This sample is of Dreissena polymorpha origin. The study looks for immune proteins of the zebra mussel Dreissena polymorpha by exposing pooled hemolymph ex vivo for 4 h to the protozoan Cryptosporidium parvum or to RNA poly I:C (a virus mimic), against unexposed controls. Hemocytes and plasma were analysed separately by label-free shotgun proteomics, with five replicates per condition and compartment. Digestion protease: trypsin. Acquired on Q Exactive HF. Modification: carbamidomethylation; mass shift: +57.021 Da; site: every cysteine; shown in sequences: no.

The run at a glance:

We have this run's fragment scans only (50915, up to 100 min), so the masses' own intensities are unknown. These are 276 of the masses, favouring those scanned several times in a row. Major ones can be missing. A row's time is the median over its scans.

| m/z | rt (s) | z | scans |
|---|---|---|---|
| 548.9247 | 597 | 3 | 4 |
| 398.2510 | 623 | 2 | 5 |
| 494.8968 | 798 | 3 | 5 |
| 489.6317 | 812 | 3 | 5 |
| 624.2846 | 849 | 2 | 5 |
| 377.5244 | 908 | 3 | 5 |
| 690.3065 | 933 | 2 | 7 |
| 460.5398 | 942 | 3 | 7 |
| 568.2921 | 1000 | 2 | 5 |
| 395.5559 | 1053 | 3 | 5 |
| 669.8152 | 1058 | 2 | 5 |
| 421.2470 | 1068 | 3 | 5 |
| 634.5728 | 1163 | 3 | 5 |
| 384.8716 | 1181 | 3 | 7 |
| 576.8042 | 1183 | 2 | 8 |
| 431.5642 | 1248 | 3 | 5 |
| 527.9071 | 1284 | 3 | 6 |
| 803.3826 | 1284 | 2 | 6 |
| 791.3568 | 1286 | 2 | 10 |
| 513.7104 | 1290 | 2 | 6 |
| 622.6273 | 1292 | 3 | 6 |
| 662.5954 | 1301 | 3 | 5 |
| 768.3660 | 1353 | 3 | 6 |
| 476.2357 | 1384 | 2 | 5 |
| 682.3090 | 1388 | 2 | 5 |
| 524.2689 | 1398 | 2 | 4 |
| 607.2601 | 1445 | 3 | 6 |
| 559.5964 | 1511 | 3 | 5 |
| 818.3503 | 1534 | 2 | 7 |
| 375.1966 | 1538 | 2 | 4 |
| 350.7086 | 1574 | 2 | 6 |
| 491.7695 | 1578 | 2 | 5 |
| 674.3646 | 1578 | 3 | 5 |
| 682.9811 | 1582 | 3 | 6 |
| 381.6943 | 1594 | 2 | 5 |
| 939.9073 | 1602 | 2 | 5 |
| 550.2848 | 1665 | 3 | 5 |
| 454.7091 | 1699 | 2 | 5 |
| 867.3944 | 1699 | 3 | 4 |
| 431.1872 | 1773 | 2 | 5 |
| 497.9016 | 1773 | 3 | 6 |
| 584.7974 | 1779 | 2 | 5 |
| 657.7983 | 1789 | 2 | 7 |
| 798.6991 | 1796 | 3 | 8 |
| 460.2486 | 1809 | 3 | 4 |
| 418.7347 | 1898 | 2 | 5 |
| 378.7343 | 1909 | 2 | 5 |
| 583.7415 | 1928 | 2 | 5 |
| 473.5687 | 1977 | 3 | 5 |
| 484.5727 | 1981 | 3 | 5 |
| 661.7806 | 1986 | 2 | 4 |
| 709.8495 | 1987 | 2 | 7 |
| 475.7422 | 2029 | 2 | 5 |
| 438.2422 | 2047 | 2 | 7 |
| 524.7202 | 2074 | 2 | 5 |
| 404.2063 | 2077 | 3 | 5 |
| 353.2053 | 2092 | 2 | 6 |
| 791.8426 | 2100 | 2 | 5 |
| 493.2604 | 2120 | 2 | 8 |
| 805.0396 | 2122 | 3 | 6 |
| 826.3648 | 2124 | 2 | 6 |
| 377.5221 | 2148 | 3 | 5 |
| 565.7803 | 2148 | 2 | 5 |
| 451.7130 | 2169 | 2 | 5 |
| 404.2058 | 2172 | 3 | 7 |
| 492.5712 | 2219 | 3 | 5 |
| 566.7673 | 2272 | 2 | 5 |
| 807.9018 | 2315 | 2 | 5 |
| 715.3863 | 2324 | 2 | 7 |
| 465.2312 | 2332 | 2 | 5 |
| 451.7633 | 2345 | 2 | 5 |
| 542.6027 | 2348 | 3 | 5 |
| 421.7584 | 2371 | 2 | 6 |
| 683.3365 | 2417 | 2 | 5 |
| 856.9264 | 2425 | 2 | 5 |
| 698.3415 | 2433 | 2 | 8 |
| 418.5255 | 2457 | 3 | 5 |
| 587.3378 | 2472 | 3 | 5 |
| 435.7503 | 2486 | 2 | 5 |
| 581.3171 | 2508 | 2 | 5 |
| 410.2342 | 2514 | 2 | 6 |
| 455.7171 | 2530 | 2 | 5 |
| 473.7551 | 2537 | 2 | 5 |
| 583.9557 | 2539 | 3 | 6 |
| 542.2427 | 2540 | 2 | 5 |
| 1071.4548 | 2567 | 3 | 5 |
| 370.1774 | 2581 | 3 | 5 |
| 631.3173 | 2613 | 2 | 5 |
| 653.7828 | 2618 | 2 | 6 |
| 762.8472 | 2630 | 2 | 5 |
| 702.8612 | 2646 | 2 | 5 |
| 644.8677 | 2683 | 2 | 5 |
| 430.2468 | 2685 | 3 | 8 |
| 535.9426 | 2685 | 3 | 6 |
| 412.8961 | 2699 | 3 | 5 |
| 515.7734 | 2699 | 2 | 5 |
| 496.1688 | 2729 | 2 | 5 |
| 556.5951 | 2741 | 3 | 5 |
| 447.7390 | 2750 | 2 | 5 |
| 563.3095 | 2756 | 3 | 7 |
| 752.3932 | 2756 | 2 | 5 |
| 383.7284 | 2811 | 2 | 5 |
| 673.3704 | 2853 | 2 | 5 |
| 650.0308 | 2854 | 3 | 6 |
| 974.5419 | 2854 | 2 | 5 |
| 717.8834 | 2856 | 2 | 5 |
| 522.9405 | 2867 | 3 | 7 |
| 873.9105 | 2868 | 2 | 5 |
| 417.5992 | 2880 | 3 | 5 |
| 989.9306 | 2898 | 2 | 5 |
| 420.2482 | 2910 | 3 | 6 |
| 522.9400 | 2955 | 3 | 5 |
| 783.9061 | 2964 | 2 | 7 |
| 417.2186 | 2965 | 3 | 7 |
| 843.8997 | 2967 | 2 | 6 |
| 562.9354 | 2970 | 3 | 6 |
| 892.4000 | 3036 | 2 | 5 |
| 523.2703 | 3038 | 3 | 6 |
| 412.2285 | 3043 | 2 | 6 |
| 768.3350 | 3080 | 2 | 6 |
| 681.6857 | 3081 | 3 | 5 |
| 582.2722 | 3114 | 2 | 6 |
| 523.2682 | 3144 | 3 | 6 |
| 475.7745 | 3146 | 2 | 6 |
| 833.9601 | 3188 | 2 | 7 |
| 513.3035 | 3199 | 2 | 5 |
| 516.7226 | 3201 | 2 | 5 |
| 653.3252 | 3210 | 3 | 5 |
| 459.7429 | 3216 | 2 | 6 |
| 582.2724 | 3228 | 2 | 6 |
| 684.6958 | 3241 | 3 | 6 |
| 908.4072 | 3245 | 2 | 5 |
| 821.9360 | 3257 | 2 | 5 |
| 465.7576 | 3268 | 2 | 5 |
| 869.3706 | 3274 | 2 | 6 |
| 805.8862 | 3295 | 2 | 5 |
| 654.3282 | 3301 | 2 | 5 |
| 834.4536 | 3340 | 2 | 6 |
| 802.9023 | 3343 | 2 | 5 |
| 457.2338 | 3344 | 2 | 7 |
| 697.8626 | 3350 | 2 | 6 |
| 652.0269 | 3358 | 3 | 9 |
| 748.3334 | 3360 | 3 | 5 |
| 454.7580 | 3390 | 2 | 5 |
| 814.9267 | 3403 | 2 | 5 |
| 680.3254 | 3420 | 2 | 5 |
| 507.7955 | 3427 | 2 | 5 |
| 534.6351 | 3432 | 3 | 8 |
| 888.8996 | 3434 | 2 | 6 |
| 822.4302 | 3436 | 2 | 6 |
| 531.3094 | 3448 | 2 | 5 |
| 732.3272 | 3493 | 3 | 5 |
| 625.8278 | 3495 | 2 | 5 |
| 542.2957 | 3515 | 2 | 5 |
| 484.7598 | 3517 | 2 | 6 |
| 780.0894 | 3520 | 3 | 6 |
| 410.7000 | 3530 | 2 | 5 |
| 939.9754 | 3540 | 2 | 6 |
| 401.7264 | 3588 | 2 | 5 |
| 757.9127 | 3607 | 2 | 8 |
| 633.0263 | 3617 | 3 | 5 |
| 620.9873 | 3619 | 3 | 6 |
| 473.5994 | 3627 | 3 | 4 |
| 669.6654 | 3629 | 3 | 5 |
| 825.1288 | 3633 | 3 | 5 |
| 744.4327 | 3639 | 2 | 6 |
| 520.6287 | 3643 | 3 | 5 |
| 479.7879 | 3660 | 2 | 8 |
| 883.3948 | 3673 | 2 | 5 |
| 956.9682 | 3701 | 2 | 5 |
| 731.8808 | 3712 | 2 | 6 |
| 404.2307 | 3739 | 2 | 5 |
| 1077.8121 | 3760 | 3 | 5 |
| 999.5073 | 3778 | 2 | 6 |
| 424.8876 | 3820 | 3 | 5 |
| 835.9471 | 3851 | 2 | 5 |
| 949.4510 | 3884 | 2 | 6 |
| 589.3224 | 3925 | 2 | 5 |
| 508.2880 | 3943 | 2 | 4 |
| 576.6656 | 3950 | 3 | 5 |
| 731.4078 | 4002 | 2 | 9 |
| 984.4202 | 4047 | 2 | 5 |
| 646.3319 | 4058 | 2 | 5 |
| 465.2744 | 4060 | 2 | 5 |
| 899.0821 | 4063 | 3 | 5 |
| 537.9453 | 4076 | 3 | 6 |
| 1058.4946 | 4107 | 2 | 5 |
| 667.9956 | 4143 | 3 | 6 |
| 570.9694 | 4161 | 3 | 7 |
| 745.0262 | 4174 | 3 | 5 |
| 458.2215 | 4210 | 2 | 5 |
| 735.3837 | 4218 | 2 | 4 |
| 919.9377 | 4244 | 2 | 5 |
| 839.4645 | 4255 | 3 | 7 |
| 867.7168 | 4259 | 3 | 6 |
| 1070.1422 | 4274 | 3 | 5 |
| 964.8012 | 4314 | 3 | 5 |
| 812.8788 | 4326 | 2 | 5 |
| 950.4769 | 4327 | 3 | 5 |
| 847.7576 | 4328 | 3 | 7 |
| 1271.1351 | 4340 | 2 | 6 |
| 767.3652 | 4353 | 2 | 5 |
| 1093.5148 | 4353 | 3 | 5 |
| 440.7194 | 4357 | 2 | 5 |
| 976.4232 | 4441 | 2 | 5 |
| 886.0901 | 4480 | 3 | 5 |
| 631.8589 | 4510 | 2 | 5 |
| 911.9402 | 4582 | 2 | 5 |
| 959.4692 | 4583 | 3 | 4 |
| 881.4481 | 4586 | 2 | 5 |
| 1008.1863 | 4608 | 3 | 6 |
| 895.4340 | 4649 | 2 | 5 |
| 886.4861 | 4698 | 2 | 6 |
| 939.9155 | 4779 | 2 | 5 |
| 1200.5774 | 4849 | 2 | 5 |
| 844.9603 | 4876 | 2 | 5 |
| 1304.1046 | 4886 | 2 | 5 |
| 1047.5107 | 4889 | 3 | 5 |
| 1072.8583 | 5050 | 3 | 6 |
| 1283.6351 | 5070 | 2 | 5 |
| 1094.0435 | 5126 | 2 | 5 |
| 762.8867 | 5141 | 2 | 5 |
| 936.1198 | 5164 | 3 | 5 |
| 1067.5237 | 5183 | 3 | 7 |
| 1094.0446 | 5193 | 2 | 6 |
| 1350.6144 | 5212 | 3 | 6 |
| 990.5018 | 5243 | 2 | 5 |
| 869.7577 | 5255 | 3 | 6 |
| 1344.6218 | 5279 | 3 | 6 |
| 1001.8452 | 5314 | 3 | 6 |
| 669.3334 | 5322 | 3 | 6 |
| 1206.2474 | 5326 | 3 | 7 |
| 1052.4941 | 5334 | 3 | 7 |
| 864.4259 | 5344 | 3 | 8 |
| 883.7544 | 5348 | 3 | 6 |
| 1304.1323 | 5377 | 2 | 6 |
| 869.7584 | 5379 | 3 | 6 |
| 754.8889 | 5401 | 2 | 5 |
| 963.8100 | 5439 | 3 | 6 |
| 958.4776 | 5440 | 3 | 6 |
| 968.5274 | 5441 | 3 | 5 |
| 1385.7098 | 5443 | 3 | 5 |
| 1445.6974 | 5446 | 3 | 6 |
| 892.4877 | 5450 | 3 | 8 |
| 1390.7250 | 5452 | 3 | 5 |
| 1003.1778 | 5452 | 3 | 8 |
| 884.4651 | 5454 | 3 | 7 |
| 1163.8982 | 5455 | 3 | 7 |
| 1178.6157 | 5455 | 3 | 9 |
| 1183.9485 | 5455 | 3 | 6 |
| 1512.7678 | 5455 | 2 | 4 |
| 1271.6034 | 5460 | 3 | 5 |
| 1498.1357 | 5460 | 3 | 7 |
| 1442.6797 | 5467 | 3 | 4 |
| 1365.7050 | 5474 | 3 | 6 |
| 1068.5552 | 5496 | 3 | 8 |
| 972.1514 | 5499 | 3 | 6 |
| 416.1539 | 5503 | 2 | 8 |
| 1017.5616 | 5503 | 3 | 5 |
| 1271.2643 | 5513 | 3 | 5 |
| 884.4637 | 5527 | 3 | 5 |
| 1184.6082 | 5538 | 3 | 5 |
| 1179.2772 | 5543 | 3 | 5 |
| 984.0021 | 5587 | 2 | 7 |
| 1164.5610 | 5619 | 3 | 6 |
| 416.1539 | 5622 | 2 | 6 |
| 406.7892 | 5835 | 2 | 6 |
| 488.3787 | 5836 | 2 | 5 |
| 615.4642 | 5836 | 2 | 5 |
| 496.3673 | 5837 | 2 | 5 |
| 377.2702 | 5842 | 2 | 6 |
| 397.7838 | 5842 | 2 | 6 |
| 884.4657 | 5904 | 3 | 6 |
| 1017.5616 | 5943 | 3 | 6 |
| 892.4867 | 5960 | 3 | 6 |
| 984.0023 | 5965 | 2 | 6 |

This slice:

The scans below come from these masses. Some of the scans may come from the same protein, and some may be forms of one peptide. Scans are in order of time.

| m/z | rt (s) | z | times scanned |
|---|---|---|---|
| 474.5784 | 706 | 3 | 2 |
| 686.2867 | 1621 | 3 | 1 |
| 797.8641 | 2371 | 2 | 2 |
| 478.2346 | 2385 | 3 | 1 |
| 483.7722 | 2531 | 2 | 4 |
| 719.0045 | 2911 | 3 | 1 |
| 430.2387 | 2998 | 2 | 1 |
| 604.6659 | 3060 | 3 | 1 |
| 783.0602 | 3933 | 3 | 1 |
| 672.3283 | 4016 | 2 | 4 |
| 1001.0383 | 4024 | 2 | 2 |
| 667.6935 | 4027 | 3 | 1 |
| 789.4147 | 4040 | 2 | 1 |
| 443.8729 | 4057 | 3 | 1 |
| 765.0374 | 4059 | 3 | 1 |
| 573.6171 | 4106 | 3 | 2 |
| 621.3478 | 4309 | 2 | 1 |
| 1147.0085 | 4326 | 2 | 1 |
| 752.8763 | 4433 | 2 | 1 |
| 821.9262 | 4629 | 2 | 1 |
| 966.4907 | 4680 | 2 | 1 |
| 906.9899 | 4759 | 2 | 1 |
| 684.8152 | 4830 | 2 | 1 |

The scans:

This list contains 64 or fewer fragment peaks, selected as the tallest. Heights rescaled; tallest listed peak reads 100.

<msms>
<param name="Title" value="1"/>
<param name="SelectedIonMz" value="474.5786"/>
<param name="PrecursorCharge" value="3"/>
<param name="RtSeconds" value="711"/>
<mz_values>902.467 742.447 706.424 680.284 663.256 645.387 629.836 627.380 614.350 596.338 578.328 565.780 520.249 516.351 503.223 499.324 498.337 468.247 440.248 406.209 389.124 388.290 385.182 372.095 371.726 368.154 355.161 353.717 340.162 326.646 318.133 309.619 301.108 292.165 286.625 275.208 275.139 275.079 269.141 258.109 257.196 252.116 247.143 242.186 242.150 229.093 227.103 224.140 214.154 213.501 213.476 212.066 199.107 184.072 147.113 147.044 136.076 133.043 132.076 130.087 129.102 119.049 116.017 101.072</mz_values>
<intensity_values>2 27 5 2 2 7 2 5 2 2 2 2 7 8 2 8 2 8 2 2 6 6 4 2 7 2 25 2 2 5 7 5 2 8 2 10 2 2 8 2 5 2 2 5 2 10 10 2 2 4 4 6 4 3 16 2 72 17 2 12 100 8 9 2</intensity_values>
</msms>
Peptide: YKNNCPEQLKK [firm]
Ions assigned: {"101.072": "imm. Q", "129.102": "y1-18", "130.087": "y1-17", "133.043": "imm. C(cam)", "136.076": "imm. Y", "147.113": "y1", "199.107": "internal-PE-28", "214.154": "internal-QL-28", "227.103": "internal-PE", "229.093": "internal-NN", "242.150": "internal-QL", "242.186": "internal-LK", "252.116": "b4-17^2", "257.196": "y2-18", "258.109": "internal-EQ", "275.079": "internal-NC", "275.139": "b2-17", "275.208": "y2", "292.165": "b2", "355.161": "internal-PEQ", "371.726": "y6^2", "388.290": "y3", "389.124": "internal-NNC", "406.209": "b3", "468.247": "internal-PEQL", "498.337": "y4-18", "499.324": "y4-17", "503.223": "b4-17", "516.351": "y4", "520.249": "b4", "565.780": "y9^2", "596.338": "internal-PEQLK", "627.380": "y5-18", "629.836": "y10^2", "645.387": "y5", "663.256": "b5-17", "680.284": "b5", "742.447": "y6", "902.467": "y7"}

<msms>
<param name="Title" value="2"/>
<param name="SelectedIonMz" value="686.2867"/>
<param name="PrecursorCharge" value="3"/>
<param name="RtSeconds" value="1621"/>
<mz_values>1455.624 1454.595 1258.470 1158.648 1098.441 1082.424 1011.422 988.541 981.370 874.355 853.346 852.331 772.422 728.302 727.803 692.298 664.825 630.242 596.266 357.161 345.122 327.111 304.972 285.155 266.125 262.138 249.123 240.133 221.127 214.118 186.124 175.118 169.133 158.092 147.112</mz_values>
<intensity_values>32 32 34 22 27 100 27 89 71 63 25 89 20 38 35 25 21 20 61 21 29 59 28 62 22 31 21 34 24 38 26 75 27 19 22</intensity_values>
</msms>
Peptide: none found

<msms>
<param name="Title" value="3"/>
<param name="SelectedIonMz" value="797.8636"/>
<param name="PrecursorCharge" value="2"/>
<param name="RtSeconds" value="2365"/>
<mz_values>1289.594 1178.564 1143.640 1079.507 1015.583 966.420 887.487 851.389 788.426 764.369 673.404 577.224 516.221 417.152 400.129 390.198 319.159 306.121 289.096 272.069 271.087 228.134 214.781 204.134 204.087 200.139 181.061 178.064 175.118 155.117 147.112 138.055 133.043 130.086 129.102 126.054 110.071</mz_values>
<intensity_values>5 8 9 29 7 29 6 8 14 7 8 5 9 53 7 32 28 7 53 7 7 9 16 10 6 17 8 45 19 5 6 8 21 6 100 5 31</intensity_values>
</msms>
Peptide: unassigned

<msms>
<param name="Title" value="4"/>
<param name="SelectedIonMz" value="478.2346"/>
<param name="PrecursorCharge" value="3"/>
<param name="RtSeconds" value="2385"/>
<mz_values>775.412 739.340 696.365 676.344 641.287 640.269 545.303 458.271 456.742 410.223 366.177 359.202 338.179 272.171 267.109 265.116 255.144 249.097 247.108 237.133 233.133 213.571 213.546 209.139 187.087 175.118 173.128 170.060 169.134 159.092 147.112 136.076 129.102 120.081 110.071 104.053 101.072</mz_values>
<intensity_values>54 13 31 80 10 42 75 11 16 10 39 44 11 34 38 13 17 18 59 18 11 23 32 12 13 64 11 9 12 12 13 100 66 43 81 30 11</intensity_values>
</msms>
Peptide: EYVEHVMSVSPR [firm]
Ions assigned: {"104.053": "imm. M", "110.071": "imm. H", "136.076": "imm. Y", "175.118": "y1", "209.139": "internal-HV-28", "237.133": "internal-HV", "249.097": "internal-EH-18", "255.144": "y2-17", "265.116": "a2", "267.109": "internal-EH", "272.171": "y2", "359.202": "y3", "366.177": "internal-VEH", "456.742": "y8^2", "458.271": "y4", "545.303": "y5", "640.269": "b5-18", "676.344": "y6", "739.340": "b6-18", "775.412": "y7"}

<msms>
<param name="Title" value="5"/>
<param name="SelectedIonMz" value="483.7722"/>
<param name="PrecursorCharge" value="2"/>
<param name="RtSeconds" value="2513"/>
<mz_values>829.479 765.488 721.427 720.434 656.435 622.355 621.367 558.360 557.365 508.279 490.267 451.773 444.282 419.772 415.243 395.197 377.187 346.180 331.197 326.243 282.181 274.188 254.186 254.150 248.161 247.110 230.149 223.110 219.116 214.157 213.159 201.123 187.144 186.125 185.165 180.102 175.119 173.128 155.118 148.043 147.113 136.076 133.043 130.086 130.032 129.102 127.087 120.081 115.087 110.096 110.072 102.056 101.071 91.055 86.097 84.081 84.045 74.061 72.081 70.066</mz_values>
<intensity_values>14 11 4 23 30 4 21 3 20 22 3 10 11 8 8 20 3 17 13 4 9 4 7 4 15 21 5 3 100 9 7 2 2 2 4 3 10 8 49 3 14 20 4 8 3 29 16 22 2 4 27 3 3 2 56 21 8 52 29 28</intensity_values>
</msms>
Peptide: MLTILM[Oxidation]TK [good]
Ions assigned: {"74.061": "imm. T", "84.081": "imm. K-17", "86.097": "imm. L/I", "129.102": "y1-18", "130.086": "y1-17", "147.113": "y1", "230.149": "y2-18", "248.161": "y2", "331.197": "y3-64", "346.180": "b3", "377.187": "y3-18", "395.197": "y3", "444.282": "y4-64", "451.773": "precursor-64^2", "490.267": "y4-18", "508.279": "y4", "557.365": "y5-64", "621.367": "y5"}

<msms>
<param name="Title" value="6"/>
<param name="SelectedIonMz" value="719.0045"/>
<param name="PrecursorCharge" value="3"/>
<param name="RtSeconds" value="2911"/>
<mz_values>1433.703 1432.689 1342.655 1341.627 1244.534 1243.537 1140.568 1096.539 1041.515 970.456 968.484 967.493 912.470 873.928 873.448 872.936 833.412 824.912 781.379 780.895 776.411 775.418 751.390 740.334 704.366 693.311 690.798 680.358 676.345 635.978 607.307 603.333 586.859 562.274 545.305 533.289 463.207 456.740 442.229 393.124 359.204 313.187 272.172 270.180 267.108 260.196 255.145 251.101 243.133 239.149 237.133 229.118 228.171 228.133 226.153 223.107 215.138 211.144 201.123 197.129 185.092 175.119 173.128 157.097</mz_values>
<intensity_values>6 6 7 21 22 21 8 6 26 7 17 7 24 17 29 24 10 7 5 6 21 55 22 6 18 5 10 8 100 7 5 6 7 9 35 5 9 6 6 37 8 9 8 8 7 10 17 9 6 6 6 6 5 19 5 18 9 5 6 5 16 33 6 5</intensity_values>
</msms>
Compared with scan 4, this peptide measures about 722.31 Da heavier. Recurring here: that scan's y1, y2, y3, y5, y6, y7 and y8^2.
Peptide: YSCPSKEYVEHVMSVSPR [firm]
Ions assigned: {"157.097": "internal-PS-28", "175.119": "y1", "185.092": "internal-PS", "201.123": "internal-VE-28", "223.107": "a2", "229.118": "internal-VE", "237.133": "internal-HV", "251.101": "b2", "255.145": "y2-17", "267.108": "internal-EH", "272.172": "y2", "313.187": "internal-PSK", "359.204": "y3", "393.124": "b3-18", "442.229": "internal-PSKE", "456.740": "y8^2", "545.305": "y5", "676.345": "y6", "690.798": "b11^2", "704.366": "internal-PSKEYV", "740.334": "b12^2", "775.418": "y7", "780.895": "y13^2", "872.936": "y15^2", "912.470": "y8", "1041.515": "y9", "1243.537": "b10", "1244.534": "b10 M+1", "1432.689": "y12", "1433.703": "y12 M+1"}

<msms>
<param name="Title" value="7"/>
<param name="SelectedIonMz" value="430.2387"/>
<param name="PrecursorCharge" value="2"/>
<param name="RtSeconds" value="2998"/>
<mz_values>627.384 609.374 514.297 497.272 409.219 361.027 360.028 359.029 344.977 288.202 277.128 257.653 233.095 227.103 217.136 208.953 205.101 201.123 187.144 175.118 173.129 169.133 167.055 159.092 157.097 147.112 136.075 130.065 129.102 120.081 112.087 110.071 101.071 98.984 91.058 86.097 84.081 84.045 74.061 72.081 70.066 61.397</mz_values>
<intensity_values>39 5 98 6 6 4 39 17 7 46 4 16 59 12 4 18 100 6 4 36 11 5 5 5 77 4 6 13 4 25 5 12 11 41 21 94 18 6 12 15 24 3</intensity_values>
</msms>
Peptide: TMLPEIR [good]
Ions assigned: {"70.066": "imm. P", "74.061": "a1", "84.045": "imm. E-18", "86.097": "imm. L/I", "112.087": "imm. R-17", "175.118": "y1", "205.101": "a2", "227.103": "internal-PE", "233.095": "b2", "257.653": "y4^2", "288.202": "y2", "497.272": "y4-17", "514.297": "y4", "609.374": "y5-18", "627.384": "y5"}

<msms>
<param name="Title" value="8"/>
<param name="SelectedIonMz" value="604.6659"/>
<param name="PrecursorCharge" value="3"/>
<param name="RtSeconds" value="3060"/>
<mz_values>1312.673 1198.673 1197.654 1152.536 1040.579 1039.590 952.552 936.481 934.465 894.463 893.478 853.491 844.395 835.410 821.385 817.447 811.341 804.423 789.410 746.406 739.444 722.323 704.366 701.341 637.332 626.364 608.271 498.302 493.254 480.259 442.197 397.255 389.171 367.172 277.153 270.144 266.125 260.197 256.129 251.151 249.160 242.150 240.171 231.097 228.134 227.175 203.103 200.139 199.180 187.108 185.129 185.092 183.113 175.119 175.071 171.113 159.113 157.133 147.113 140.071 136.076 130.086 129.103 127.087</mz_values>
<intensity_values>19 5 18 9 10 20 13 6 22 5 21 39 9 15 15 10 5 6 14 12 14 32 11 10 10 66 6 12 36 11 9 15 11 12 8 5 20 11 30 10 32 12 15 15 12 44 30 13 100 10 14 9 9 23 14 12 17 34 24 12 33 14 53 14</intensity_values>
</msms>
Peptide: ILSSVDGTSVNIGATHIK [firm]
Ions assigned: {"129.103": "y1-18", "130.086": "y1-17", "147.113": "y1", "199.180": "a2", "227.175": "b2", "242.150": "internal-IGA", "260.197": "y2", "367.172": "internal-GATH", "397.255": "y3", "498.302": "y4", "626.364": "y6", "739.444": "y7", "853.491": "y8", "952.552": "y9", "1039.590": "y10", "1197.654": "y12", "1312.673": "y13"}

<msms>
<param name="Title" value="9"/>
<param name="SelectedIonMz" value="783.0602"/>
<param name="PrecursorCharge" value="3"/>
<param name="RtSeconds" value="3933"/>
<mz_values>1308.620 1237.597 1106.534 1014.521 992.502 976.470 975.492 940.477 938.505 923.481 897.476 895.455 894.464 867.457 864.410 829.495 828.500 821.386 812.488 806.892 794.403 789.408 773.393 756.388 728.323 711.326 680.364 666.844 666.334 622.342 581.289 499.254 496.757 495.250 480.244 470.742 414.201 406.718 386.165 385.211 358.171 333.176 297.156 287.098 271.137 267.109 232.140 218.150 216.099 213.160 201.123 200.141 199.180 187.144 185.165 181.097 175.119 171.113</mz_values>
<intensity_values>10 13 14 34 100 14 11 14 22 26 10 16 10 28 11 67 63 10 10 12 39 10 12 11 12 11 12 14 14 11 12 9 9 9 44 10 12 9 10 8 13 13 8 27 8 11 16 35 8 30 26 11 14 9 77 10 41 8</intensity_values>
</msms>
Peptide: unidentified

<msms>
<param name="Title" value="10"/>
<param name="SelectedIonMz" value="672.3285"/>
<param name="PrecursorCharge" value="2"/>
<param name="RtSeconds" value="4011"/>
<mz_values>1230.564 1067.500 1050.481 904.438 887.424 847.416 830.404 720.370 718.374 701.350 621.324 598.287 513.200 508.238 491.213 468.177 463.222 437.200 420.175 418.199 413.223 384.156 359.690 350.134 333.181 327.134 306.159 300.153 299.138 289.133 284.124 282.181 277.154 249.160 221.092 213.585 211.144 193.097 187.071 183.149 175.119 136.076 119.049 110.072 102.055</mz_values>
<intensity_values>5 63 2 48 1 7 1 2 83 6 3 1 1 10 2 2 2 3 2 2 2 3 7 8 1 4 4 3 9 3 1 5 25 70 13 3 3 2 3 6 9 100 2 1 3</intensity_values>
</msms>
Peptide: no reliable match

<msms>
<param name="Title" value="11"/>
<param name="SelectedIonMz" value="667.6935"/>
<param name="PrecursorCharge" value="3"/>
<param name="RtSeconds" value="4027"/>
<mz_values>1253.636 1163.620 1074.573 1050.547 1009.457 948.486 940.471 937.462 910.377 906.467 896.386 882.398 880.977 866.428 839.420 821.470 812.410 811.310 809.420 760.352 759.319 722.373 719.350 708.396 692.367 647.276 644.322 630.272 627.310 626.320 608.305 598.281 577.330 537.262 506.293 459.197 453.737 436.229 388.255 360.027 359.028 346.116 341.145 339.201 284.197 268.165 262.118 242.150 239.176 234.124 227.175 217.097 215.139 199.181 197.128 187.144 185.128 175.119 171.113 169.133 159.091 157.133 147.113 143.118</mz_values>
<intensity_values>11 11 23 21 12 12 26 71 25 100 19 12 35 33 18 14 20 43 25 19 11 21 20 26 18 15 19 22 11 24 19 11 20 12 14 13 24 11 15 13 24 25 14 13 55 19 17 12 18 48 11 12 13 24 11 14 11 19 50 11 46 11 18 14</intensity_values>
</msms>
Peptide: ETQLTAPAVAIPSGNYQIK [good]
Ions assigned: {"147.113": "y1", "242.150": "internal-AVA", "268.165": "internal-PAV", "339.201": "internal-APAV", "341.145": "b3-18", "388.255": "y3", "453.737": "y8^2", "626.320": "b6-18", "644.322": "b6", "647.276": "internal-PSGNYQ", "722.373": "y6", "809.420": "y7", "812.410": "b8", "906.467": "y8"}
Probably mixed in: VALIAFSDEAAVK, charge 2, m/z 667.37; its peaks: b2 171.113, b3 284.197, y8 866.428, y9 937.462, y10 1050.547

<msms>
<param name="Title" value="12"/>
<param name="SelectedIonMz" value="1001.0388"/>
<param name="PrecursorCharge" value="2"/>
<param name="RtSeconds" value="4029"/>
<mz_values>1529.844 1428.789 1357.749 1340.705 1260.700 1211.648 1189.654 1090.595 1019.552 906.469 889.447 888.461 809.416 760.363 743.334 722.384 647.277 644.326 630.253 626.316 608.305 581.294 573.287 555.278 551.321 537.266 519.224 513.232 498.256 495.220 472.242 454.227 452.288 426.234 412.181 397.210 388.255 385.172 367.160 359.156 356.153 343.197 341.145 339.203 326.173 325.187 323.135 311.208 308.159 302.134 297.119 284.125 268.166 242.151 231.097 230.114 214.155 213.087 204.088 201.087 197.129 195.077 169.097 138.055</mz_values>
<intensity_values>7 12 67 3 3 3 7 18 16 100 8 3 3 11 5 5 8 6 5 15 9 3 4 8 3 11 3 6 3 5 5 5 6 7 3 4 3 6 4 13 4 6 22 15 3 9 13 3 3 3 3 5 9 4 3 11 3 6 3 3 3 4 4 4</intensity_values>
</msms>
Same neutral mass as scan 11, at another charge and at about the same time. Shared peaks include scan 11's b6, y3, y6, y7 and y8.
Peptide: ETQLTAPAVAIPSGNYQIK [firm]
Ions assigned: {"169.097": "internal-AP", "213.087": "b2-18", "214.155": "internal-QL-28", "230.114": "internal-TQ", "231.097": "b2", "242.151": "internal-QL", "268.166": "internal-PAV", "325.187": "internal-TQL-18", "339.203": "internal-APAV", "341.145": "b3-18", "343.197": "internal-TQL", "359.156": "b3", "388.255": "y3", "452.288": "internal-PAVAI", "454.227": "b4-18", "472.242": "b4", "551.321": "y4", "555.278": "b5-18", "573.287": "b5", "626.316": "b6-18", "644.326": "b6", "647.277": "internal-PSGNYQ", "722.384": "y6", "809.416": "y7", "888.461": "y8-18", "889.447": "y8-17", "906.469": "y8", "1019.552": "y9", "1090.595": "y10", "1189.654": "y11", "1260.700": "y12", "1340.705": "y13-17", "1357.749": "y13", "1428.789": "y14", "1529.844": "y15"}

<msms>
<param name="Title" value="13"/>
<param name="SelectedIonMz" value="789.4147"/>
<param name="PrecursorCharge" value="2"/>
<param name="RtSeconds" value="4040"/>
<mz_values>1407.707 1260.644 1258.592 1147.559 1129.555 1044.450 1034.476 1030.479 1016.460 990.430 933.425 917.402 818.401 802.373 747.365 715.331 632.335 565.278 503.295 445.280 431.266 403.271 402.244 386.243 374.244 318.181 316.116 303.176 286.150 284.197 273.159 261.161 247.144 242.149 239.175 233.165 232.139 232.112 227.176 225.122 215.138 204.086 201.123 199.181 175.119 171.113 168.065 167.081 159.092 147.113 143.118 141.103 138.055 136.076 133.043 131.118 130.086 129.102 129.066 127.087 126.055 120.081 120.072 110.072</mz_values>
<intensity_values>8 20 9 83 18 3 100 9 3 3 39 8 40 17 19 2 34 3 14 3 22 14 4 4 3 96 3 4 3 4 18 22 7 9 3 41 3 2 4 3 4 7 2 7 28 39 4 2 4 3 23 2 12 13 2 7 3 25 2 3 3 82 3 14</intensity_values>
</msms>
Peptide: AVFILTDADETVQR [fair]
Ions assigned: {"120.081": "imm. F", "143.118": "a2", "171.113": "b2", "175.119": "y1", "199.181": "internal-IL-28", "201.123": "internal-TV", "215.138": "internal-LT", "227.176": "internal-IL", "233.165": "internal-FI-28", "247.144": "internal-VF", "261.161": "internal-FI", "286.150": "y2-17", "303.176": "y2", "316.116": "internal-ADE", "318.181": "b3", "374.244": "internal-FIL", "402.244": "y3", "403.271": "a4", "431.266": "b4", "503.295": "y4", "565.278": "y10-18^2", "632.335": "y5", "747.365": "y6", "818.401": "y7", "933.425": "y8", "1016.460": "y9-18", "1034.476": "y9", "1129.555": "y10-18", "1147.559": "y10", "1260.644": "y11", "1407.707": "y12"}

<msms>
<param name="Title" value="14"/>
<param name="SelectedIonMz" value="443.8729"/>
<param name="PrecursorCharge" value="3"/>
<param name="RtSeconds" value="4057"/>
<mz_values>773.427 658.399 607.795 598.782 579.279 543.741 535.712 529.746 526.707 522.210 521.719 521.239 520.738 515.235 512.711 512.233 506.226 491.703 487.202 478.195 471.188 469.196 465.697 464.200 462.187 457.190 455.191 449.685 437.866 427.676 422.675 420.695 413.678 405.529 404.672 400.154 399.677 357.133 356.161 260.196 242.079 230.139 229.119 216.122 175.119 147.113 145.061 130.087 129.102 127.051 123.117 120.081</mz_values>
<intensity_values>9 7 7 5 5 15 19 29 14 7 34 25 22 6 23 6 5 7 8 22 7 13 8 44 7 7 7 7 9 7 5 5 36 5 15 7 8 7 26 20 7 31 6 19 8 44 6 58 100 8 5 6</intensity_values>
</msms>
Peptide: KCDLHGDEDLK [tentative]
Ions assigned: {"129.102": "y1-18", "130.087": "y1-17", "147.113": "y1", "260.196": "y2", "356.161": "b6^2", "404.672": "b7-18^2", "413.678": "b7^2", "437.866": "precursor-18^3", "469.196": "b8-18^2", "478.195": "b8^2", "512.233": "y9-18^2", "521.239": "y9^2", "526.707": "b9-18^2", "535.712": "b9^2"}

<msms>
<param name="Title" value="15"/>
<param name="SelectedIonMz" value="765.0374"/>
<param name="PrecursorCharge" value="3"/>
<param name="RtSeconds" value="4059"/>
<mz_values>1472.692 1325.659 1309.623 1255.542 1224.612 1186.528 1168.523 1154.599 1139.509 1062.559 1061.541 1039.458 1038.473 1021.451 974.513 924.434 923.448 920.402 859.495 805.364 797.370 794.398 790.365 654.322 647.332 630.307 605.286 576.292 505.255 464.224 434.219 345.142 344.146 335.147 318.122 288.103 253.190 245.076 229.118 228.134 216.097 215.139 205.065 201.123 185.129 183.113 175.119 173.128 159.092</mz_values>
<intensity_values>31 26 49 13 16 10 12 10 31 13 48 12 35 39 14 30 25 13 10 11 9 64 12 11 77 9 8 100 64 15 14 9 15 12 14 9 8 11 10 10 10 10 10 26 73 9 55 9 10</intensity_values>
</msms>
Peptide: LALSQGNHYGLTDEFAAAVCR [firm]
Ions assigned: {"173.128": "internal-LS-28", "175.119": "y1", "183.113": "internal-LS-18", "185.129": "b2", "201.123": "internal-LS", "215.139": "internal-LT", "216.097": "internal-SQ", "245.076": "internal-DE", "318.122": "y2-17", "335.147": "y2", "434.219": "y3", "505.255": "y4", "576.292": "y5", "630.307": "y6-17", "647.332": "y6", "794.398": "y7", "805.364": "y14^2", "923.448": "y8", "1021.451": "y9-17", "1038.473": "y9", "1139.509": "y10", "1154.599": "b11", "1309.623": "y12", "1472.692": "y13"}

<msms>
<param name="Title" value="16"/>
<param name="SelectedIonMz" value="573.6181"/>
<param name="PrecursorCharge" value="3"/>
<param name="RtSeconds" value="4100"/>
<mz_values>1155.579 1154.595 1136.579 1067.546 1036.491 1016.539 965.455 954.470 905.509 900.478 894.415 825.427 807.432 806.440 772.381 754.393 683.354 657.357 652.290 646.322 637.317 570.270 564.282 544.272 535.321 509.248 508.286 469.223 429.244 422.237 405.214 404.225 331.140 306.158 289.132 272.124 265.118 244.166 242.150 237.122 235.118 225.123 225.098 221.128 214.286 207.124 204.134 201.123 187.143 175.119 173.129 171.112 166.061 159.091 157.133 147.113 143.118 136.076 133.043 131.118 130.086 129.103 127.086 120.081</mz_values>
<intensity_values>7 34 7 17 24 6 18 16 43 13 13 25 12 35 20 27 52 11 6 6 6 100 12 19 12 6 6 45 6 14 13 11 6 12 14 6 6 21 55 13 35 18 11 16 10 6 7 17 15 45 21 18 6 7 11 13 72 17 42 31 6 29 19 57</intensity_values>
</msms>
Peptide: GLCPHSIEAALTYMR [firm]
Ions assigned: {"133.043": "imm. C(cam)", "136.076": "imm. Y", "143.118": "a2", "171.112": "b2", "173.129": "internal-SI-28", "175.119": "y1", "201.123": "internal-SI", "225.098": "internal-HS", "235.118": "y3^2", "237.122": "internal-TY-28", "265.118": "internal-TY", "272.124": "internal-EAA", "289.132": "y2-17", "306.158": "y2", "331.140": "b3", "469.223": "y3", "570.270": "y4", "637.317": "y11-18^2", "646.322": "y11^2", "652.290": "b6", "683.354": "y5", "754.393": "y6", "807.432": "y7-18", "825.427": "y7", "894.415": "b8", "954.470": "y8", "965.455": "b9", "1036.491": "b10", "1067.546": "y9", "1136.579": "y10-18", "1154.595": "y10"}

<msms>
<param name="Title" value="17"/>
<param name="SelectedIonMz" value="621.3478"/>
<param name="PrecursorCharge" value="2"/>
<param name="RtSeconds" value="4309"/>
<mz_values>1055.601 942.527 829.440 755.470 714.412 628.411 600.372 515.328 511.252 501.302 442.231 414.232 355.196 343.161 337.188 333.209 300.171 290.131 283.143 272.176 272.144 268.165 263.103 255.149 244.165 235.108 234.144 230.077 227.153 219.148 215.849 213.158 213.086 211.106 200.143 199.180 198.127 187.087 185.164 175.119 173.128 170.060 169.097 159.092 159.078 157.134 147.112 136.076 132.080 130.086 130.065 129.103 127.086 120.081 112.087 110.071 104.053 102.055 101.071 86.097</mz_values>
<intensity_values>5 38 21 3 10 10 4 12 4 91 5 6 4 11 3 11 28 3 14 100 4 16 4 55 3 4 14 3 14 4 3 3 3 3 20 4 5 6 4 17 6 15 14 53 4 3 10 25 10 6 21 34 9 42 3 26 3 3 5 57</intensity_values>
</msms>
Peptide: WLLDNVPAVSK [firm]
Ions assigned: {"86.097": "imm. L/I", "129.103": "y1-18", "130.086": "y1-17", "147.112": "y1", "159.092": "imm. W", "169.097": "internal-PA", "230.077": "internal-DN", "234.144": "y2", "268.165": "internal-VPA", "272.176": "a2", "300.171": "b2", "333.209": "y3", "343.161": "internal-LDN", "355.196": "internal-PAVS", "442.231": "internal-LDNV", "501.302": "y5", "600.372": "y6", "714.412": "y7", "829.440": "y8", "942.527": "y9", "1055.601": "y10"}

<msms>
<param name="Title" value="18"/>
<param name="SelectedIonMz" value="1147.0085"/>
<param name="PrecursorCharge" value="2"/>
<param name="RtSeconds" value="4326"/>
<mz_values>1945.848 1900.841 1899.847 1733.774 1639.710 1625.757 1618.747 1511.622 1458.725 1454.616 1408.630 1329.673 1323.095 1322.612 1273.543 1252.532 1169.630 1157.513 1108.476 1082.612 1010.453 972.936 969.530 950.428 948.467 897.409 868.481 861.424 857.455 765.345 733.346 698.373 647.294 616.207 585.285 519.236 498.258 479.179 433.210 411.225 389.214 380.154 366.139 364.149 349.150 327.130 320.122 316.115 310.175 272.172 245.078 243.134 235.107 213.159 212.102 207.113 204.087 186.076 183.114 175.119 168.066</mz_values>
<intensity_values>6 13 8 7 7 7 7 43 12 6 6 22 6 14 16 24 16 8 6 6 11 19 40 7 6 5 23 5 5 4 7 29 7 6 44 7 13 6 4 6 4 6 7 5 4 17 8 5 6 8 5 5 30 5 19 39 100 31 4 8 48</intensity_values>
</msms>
Peptide: AYNPNDCECSITGIISSTYK [firm]
Ions assigned: {"207.113": "a2", "235.107": "b2", "310.175": "y2", "327.130": "internal-PND", "349.150": "b3", "411.225": "y3", "498.258": "y4", "585.285": "y5", "616.207": "internal-PNDCE", "698.373": "y6", "868.481": "y8", "969.530": "y9", "972.936": "y17^2", "1082.612": "y10", "1169.630": "y11", "1329.673": "y12", "1458.725": "y13", "1618.747": "y14", "1733.774": "y15"}
Probably mixed in: YAEDFGLVLEECNPYKGSDGSCSTLQSCPR, charge 3, m/z 1147.18; its peaks: y1 175.119, y2 272.172, b3 364.149, b4 479.179, y4 519.236, y5 647.294, y7 861.424, y14 1511.622, y15 1639.710, y17 1899.847

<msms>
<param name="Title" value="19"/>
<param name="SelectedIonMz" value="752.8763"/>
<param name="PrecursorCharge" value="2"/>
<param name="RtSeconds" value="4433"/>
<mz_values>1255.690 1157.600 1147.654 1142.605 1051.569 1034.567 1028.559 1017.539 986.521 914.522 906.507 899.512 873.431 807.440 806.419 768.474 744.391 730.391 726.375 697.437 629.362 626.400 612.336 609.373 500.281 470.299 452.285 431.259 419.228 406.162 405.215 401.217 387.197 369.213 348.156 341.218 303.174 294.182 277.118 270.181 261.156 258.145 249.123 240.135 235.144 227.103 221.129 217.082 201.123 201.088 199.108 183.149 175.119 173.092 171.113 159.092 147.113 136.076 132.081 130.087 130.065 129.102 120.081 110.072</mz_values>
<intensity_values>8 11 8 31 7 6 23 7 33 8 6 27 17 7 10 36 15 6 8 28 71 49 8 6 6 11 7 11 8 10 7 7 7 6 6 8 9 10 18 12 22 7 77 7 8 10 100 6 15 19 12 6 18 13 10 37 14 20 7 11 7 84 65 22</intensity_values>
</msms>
Peptide: AEFEEMAAPLLQR [firm]
Ions assigned: {"120.081": "imm. F", "173.092": "a2", "175.119": "y1", "201.088": "b2", "240.135": "internal-AAP", "348.156": "b3", "406.162": "internal-EFE", "452.285": "internal-PLLQ", "609.373": "y5-17", "626.400": "y5", "697.437": "y6", "768.474": "y7", "899.512": "y8", "1028.559": "y9", "1157.600": "y10"}
Probably mixed in: TFIGVLEDPTGINK, charge 2, m/z 752.41; its peaks: y1 147.113, b2 249.123, y2 261.156, b4 419.228, y4 431.259, y6 629.362, y7 744.391, y8 873.431, y9 986.521, y11 1142.605, y12 1255.690

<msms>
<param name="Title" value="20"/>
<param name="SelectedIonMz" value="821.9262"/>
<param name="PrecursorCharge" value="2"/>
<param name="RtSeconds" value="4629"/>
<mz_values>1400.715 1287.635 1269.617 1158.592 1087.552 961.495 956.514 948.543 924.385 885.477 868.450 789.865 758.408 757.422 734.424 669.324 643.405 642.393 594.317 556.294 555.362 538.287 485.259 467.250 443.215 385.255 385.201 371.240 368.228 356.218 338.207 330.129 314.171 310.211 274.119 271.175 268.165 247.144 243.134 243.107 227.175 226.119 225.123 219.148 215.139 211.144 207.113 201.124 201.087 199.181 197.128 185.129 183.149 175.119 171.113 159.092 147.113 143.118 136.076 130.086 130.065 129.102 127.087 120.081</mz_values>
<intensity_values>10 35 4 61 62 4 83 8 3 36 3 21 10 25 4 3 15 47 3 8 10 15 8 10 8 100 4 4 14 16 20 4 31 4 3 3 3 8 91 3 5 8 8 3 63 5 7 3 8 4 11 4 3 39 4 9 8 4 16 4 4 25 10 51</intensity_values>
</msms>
Peptide: ELLEAMAQDSGIPLR [firm]
Ions assigned: {"143.118": "internal-GI-28", "171.113": "internal-GI", "175.119": "y1", "183.149": "internal-IP-28", "199.181": "internal-LL-28", "201.087": "internal-EA", "211.144": "internal-IP", "215.139": "a2", "225.123": "b2-18", "227.175": "internal-LL", "243.134": "b2", "268.165": "internal-GIP", "271.175": "y2-17", "274.119": "internal-AMA", "314.171": "internal-LEA", "338.207": "b3-18", "356.218": "b3", "368.228": "y3-17", "385.255": "y3", "467.250": "b4-18", "485.259": "b4", "538.287": "b5-18", "555.362": "y5", "556.294": "b5", "642.393": "y6", "669.324": "b6-18", "757.422": "y7", "868.450": "y8-17", "885.477": "y8", "956.514": "y9", "1087.552": "y10", "1158.592": "y11", "1269.617": "y12-18", "1287.635": "y12", "1400.715": "y13"}

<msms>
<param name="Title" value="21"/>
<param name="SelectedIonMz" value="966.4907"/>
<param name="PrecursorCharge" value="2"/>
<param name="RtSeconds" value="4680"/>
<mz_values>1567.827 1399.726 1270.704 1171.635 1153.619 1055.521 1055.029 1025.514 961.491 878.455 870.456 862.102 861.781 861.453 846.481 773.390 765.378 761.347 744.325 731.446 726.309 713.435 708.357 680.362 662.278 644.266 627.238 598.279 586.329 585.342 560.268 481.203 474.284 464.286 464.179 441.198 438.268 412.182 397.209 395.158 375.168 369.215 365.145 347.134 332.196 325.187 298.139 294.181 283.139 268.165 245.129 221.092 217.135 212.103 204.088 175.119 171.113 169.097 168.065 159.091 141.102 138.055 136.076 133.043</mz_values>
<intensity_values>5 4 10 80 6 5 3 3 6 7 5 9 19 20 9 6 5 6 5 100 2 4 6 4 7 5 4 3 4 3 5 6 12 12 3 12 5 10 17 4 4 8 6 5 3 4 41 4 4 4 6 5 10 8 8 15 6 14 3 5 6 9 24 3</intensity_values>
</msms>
Peptide: YSNPAEVPIDDPGIGLFK [firm]
Ions assigned: {"136.076": "imm. Y", "141.102": "internal-PA-28", "169.097": "internal-PA", "171.113": "internal-GI", "212.103": "internal-NP", "268.165": "internal-PGI", "283.139": "internal-NPA", "294.181": "y2", "298.139": "internal-PAE", "325.187": "internal-PGIG", "347.134": "b3-18", "365.145": "b3", "397.209": "internal-PAEV", "412.182": "internal-NPAE", "438.268": "internal-PGIGL", "441.198": "internal-PIDD", "464.286": "y4", "585.342": "internal-PGIGLF", "644.266": "b6-18", "662.278": "b6", "731.446": "y7", "744.325": "b7-17", "761.347": "b7", "961.491": "y9", "1153.619": "y11-18", "1171.635": "y11", "1270.704": "y12", "1567.827": "y15"}

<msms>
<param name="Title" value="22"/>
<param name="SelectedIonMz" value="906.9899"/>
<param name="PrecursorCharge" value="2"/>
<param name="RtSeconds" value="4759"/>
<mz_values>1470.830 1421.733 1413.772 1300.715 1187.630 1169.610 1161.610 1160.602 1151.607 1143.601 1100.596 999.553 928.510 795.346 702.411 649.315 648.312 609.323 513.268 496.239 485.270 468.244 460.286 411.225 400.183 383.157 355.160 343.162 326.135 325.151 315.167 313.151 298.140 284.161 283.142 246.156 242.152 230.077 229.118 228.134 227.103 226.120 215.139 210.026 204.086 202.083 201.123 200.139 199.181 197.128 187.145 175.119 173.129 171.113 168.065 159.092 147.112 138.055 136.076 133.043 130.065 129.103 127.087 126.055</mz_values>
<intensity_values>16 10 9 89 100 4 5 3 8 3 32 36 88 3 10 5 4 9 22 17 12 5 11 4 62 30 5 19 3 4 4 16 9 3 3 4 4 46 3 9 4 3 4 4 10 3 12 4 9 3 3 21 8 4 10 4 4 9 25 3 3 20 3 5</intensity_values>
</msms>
Peptide: DNLGIISTAPEIETLAR [firm]
Ions assigned: {"171.113": "internal-LG", "173.129": "internal-IS-28", "175.119": "y1", "187.145": "internal-TL-28", "197.128": "internal-TL-18", "200.139": "internal-NL-28", "201.123": "internal-IS", "202.083": "a2", "215.139": "internal-TL", "227.103": "internal-PE", "228.134": "internal-NL", "230.077": "b2", "246.156": "y2", "298.140": "internal-APE", "315.167": "a3", "325.151": "b3-18", "326.135": "b3-17", "343.162": "b3", "383.157": "b4-17", "400.183": "b4", "411.225": "internal-APEI", "460.286": "y4", "485.270": "a5", "496.239": "b5-17", "513.268": "b5", "609.323": "b6-17", "702.411": "y6", "928.510": "y8", "999.553": "y9", "1100.596": "y10", "1169.610": "y11-18", "1187.630": "y11", "1300.715": "y12", "1470.830": "y14"}

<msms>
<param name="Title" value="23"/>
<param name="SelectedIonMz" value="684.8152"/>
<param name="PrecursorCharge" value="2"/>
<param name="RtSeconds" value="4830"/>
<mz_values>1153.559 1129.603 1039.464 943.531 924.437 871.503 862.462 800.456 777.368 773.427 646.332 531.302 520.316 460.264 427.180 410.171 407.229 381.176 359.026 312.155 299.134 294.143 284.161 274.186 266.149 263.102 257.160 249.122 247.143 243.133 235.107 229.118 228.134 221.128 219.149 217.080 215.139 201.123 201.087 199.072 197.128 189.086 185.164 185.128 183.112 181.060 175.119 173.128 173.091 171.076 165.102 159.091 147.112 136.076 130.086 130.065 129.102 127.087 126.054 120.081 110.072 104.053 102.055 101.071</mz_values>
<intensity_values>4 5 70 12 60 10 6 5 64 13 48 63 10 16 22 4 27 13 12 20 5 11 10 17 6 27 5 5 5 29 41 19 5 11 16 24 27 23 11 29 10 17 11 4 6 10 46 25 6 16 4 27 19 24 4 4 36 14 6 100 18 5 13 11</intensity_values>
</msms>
Peptide: ESIDFMDAWVR [firm]
Ions assigned: {"102.055": "a1", "104.053": "imm. M", "120.081": "imm. F", "159.091": "imm. W", "173.128": "internal-SI-28", "175.119": "y1", "183.112": "internal-SI-18", "189.086": "a2", "199.072": "b2-18", "201.123": "internal-SI", "217.080": "b2", "229.118": "internal-ID", "235.107": "internal-DF-28", "257.160": "y2-17", "263.102": "internal-DF", "274.186": "y2", "312.155": "b3-18", "427.180": "b4-18", "460.264": "y3", "531.302": "y4", "646.332": "y5", "777.368": "y6", "924.437": "y7", "1039.464": "y8"}

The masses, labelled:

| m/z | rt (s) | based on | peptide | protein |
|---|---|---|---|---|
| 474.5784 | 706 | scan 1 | YKNNCPEQLKK | MD-2-related lipid-recognition domain-containing protein (A0A9D4DSZ5) |
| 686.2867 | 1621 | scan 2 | unknown | - |
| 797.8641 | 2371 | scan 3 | unknown | - |
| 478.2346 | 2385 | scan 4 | EYVEHVMSVSPR | MACPF domain-containing protein (A0A9D3YNB1) |
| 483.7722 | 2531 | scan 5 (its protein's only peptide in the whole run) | MLTILM[Oxidation]TK | Huntingtin (A0A9D4EXM4) (rests on one peptide) |
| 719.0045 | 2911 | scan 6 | YSCPSKEYVEHVMSVSPR | MACPF domain-containing protein (A0A9D3YNB1) |
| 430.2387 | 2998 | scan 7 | TMLPEIR | Probable glycerol kinase (A0A9D4RIA3) |
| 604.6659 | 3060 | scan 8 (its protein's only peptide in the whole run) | ILSSVDGTSVNIGATHIK | Sushi domain-containing protein (A0A9D4C788) (rests on one peptide) |
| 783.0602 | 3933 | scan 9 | unknown | - |
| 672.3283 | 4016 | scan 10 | unknown | - |
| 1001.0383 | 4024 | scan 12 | ETQLTAPAVAIPSGNYQIK | MD-2-related lipid-recognition domain-containing protein (A0A9D4DSZ5) |
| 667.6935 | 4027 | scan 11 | ETQLTAPAVAIPSGNYQIK | MD-2-related lipid-recognition domain-containing protein (A0A9D4DSZ5) |
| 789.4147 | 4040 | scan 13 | AVFILTDADETVQR (uncertain) | - |
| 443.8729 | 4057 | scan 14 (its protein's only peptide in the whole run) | KCDLHGDEDLK (uncertain) | B box-type domain-containing protein (A0A9D4GZC3), if the peptide is right (rests on one peptide) |
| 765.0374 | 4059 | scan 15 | LALSQGNHYGLTDEFAAAVCR | MACPF domain-containing protein (A0A9D3YNB1) |
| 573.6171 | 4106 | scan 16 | GLCPHSIEAALTYMR | MACPF domain-containing protein (A0A9D3YNB1) |
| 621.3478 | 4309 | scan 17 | WLLDNVPAVSK | Probable glycerol kinase (A0A9D4RIA3) |
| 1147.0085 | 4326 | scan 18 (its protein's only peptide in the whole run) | AYNPNDCECSITGIISSTYK | Chitin-binding type-2 domain-containing protein (A0A9D4N697) (rests on one peptide) |
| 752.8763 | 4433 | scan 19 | AEFEEMAAPLLQR | Uncharacterized protein (A0A9D4KHY8) |
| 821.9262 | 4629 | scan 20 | ELLEAMAQDSGIPLR | Probable glycerol kinase (A0A9D4RIA3) |
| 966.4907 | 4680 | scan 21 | YSNPAEVPIDDPGIGLFK | Uncharacterized protein (A0A9D4KHY8) |
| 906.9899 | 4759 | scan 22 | DNLGIISTAPEIETLAR | Probable glycerol kinase (A0A9D4RIA3) |
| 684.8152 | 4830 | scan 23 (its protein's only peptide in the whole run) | ESIDFMDAWVR | Uncharacterized protein (A0A9D4FGB7) (rests on one peptide) |

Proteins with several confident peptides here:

- Scans 1, 11 and 12: 2 peptides of MD-2-related lipid-recognition domain-containing protein (DPMN_188865, A0A9D4DSZ5). These scans cover residues 140-150 and 168-186 of its 206 residues.
- Scans 4, 6, 15 and 16: 4 peptides of MACPF domain-containing protein (DPMN_076564, A0A9D3YNB1). These scans cover residues 153-173, 208-225 and 301-315 of its 559 residues.
- Scans 7, 17, 20 and 22: 4 peptides of Probable glycerol kinase (DPMN_031723, A0A9D4RIA3). These scans cover residues 152-162, 224-230, 330-346 and 402-416 of its 453 residues.
- Scans 19 and 21: 2 peptides of Uncharacterized protein (DPMN_113168, A0A9D4KHY8). These scans cover residues 306-318 and 448-465 of its 855 residues.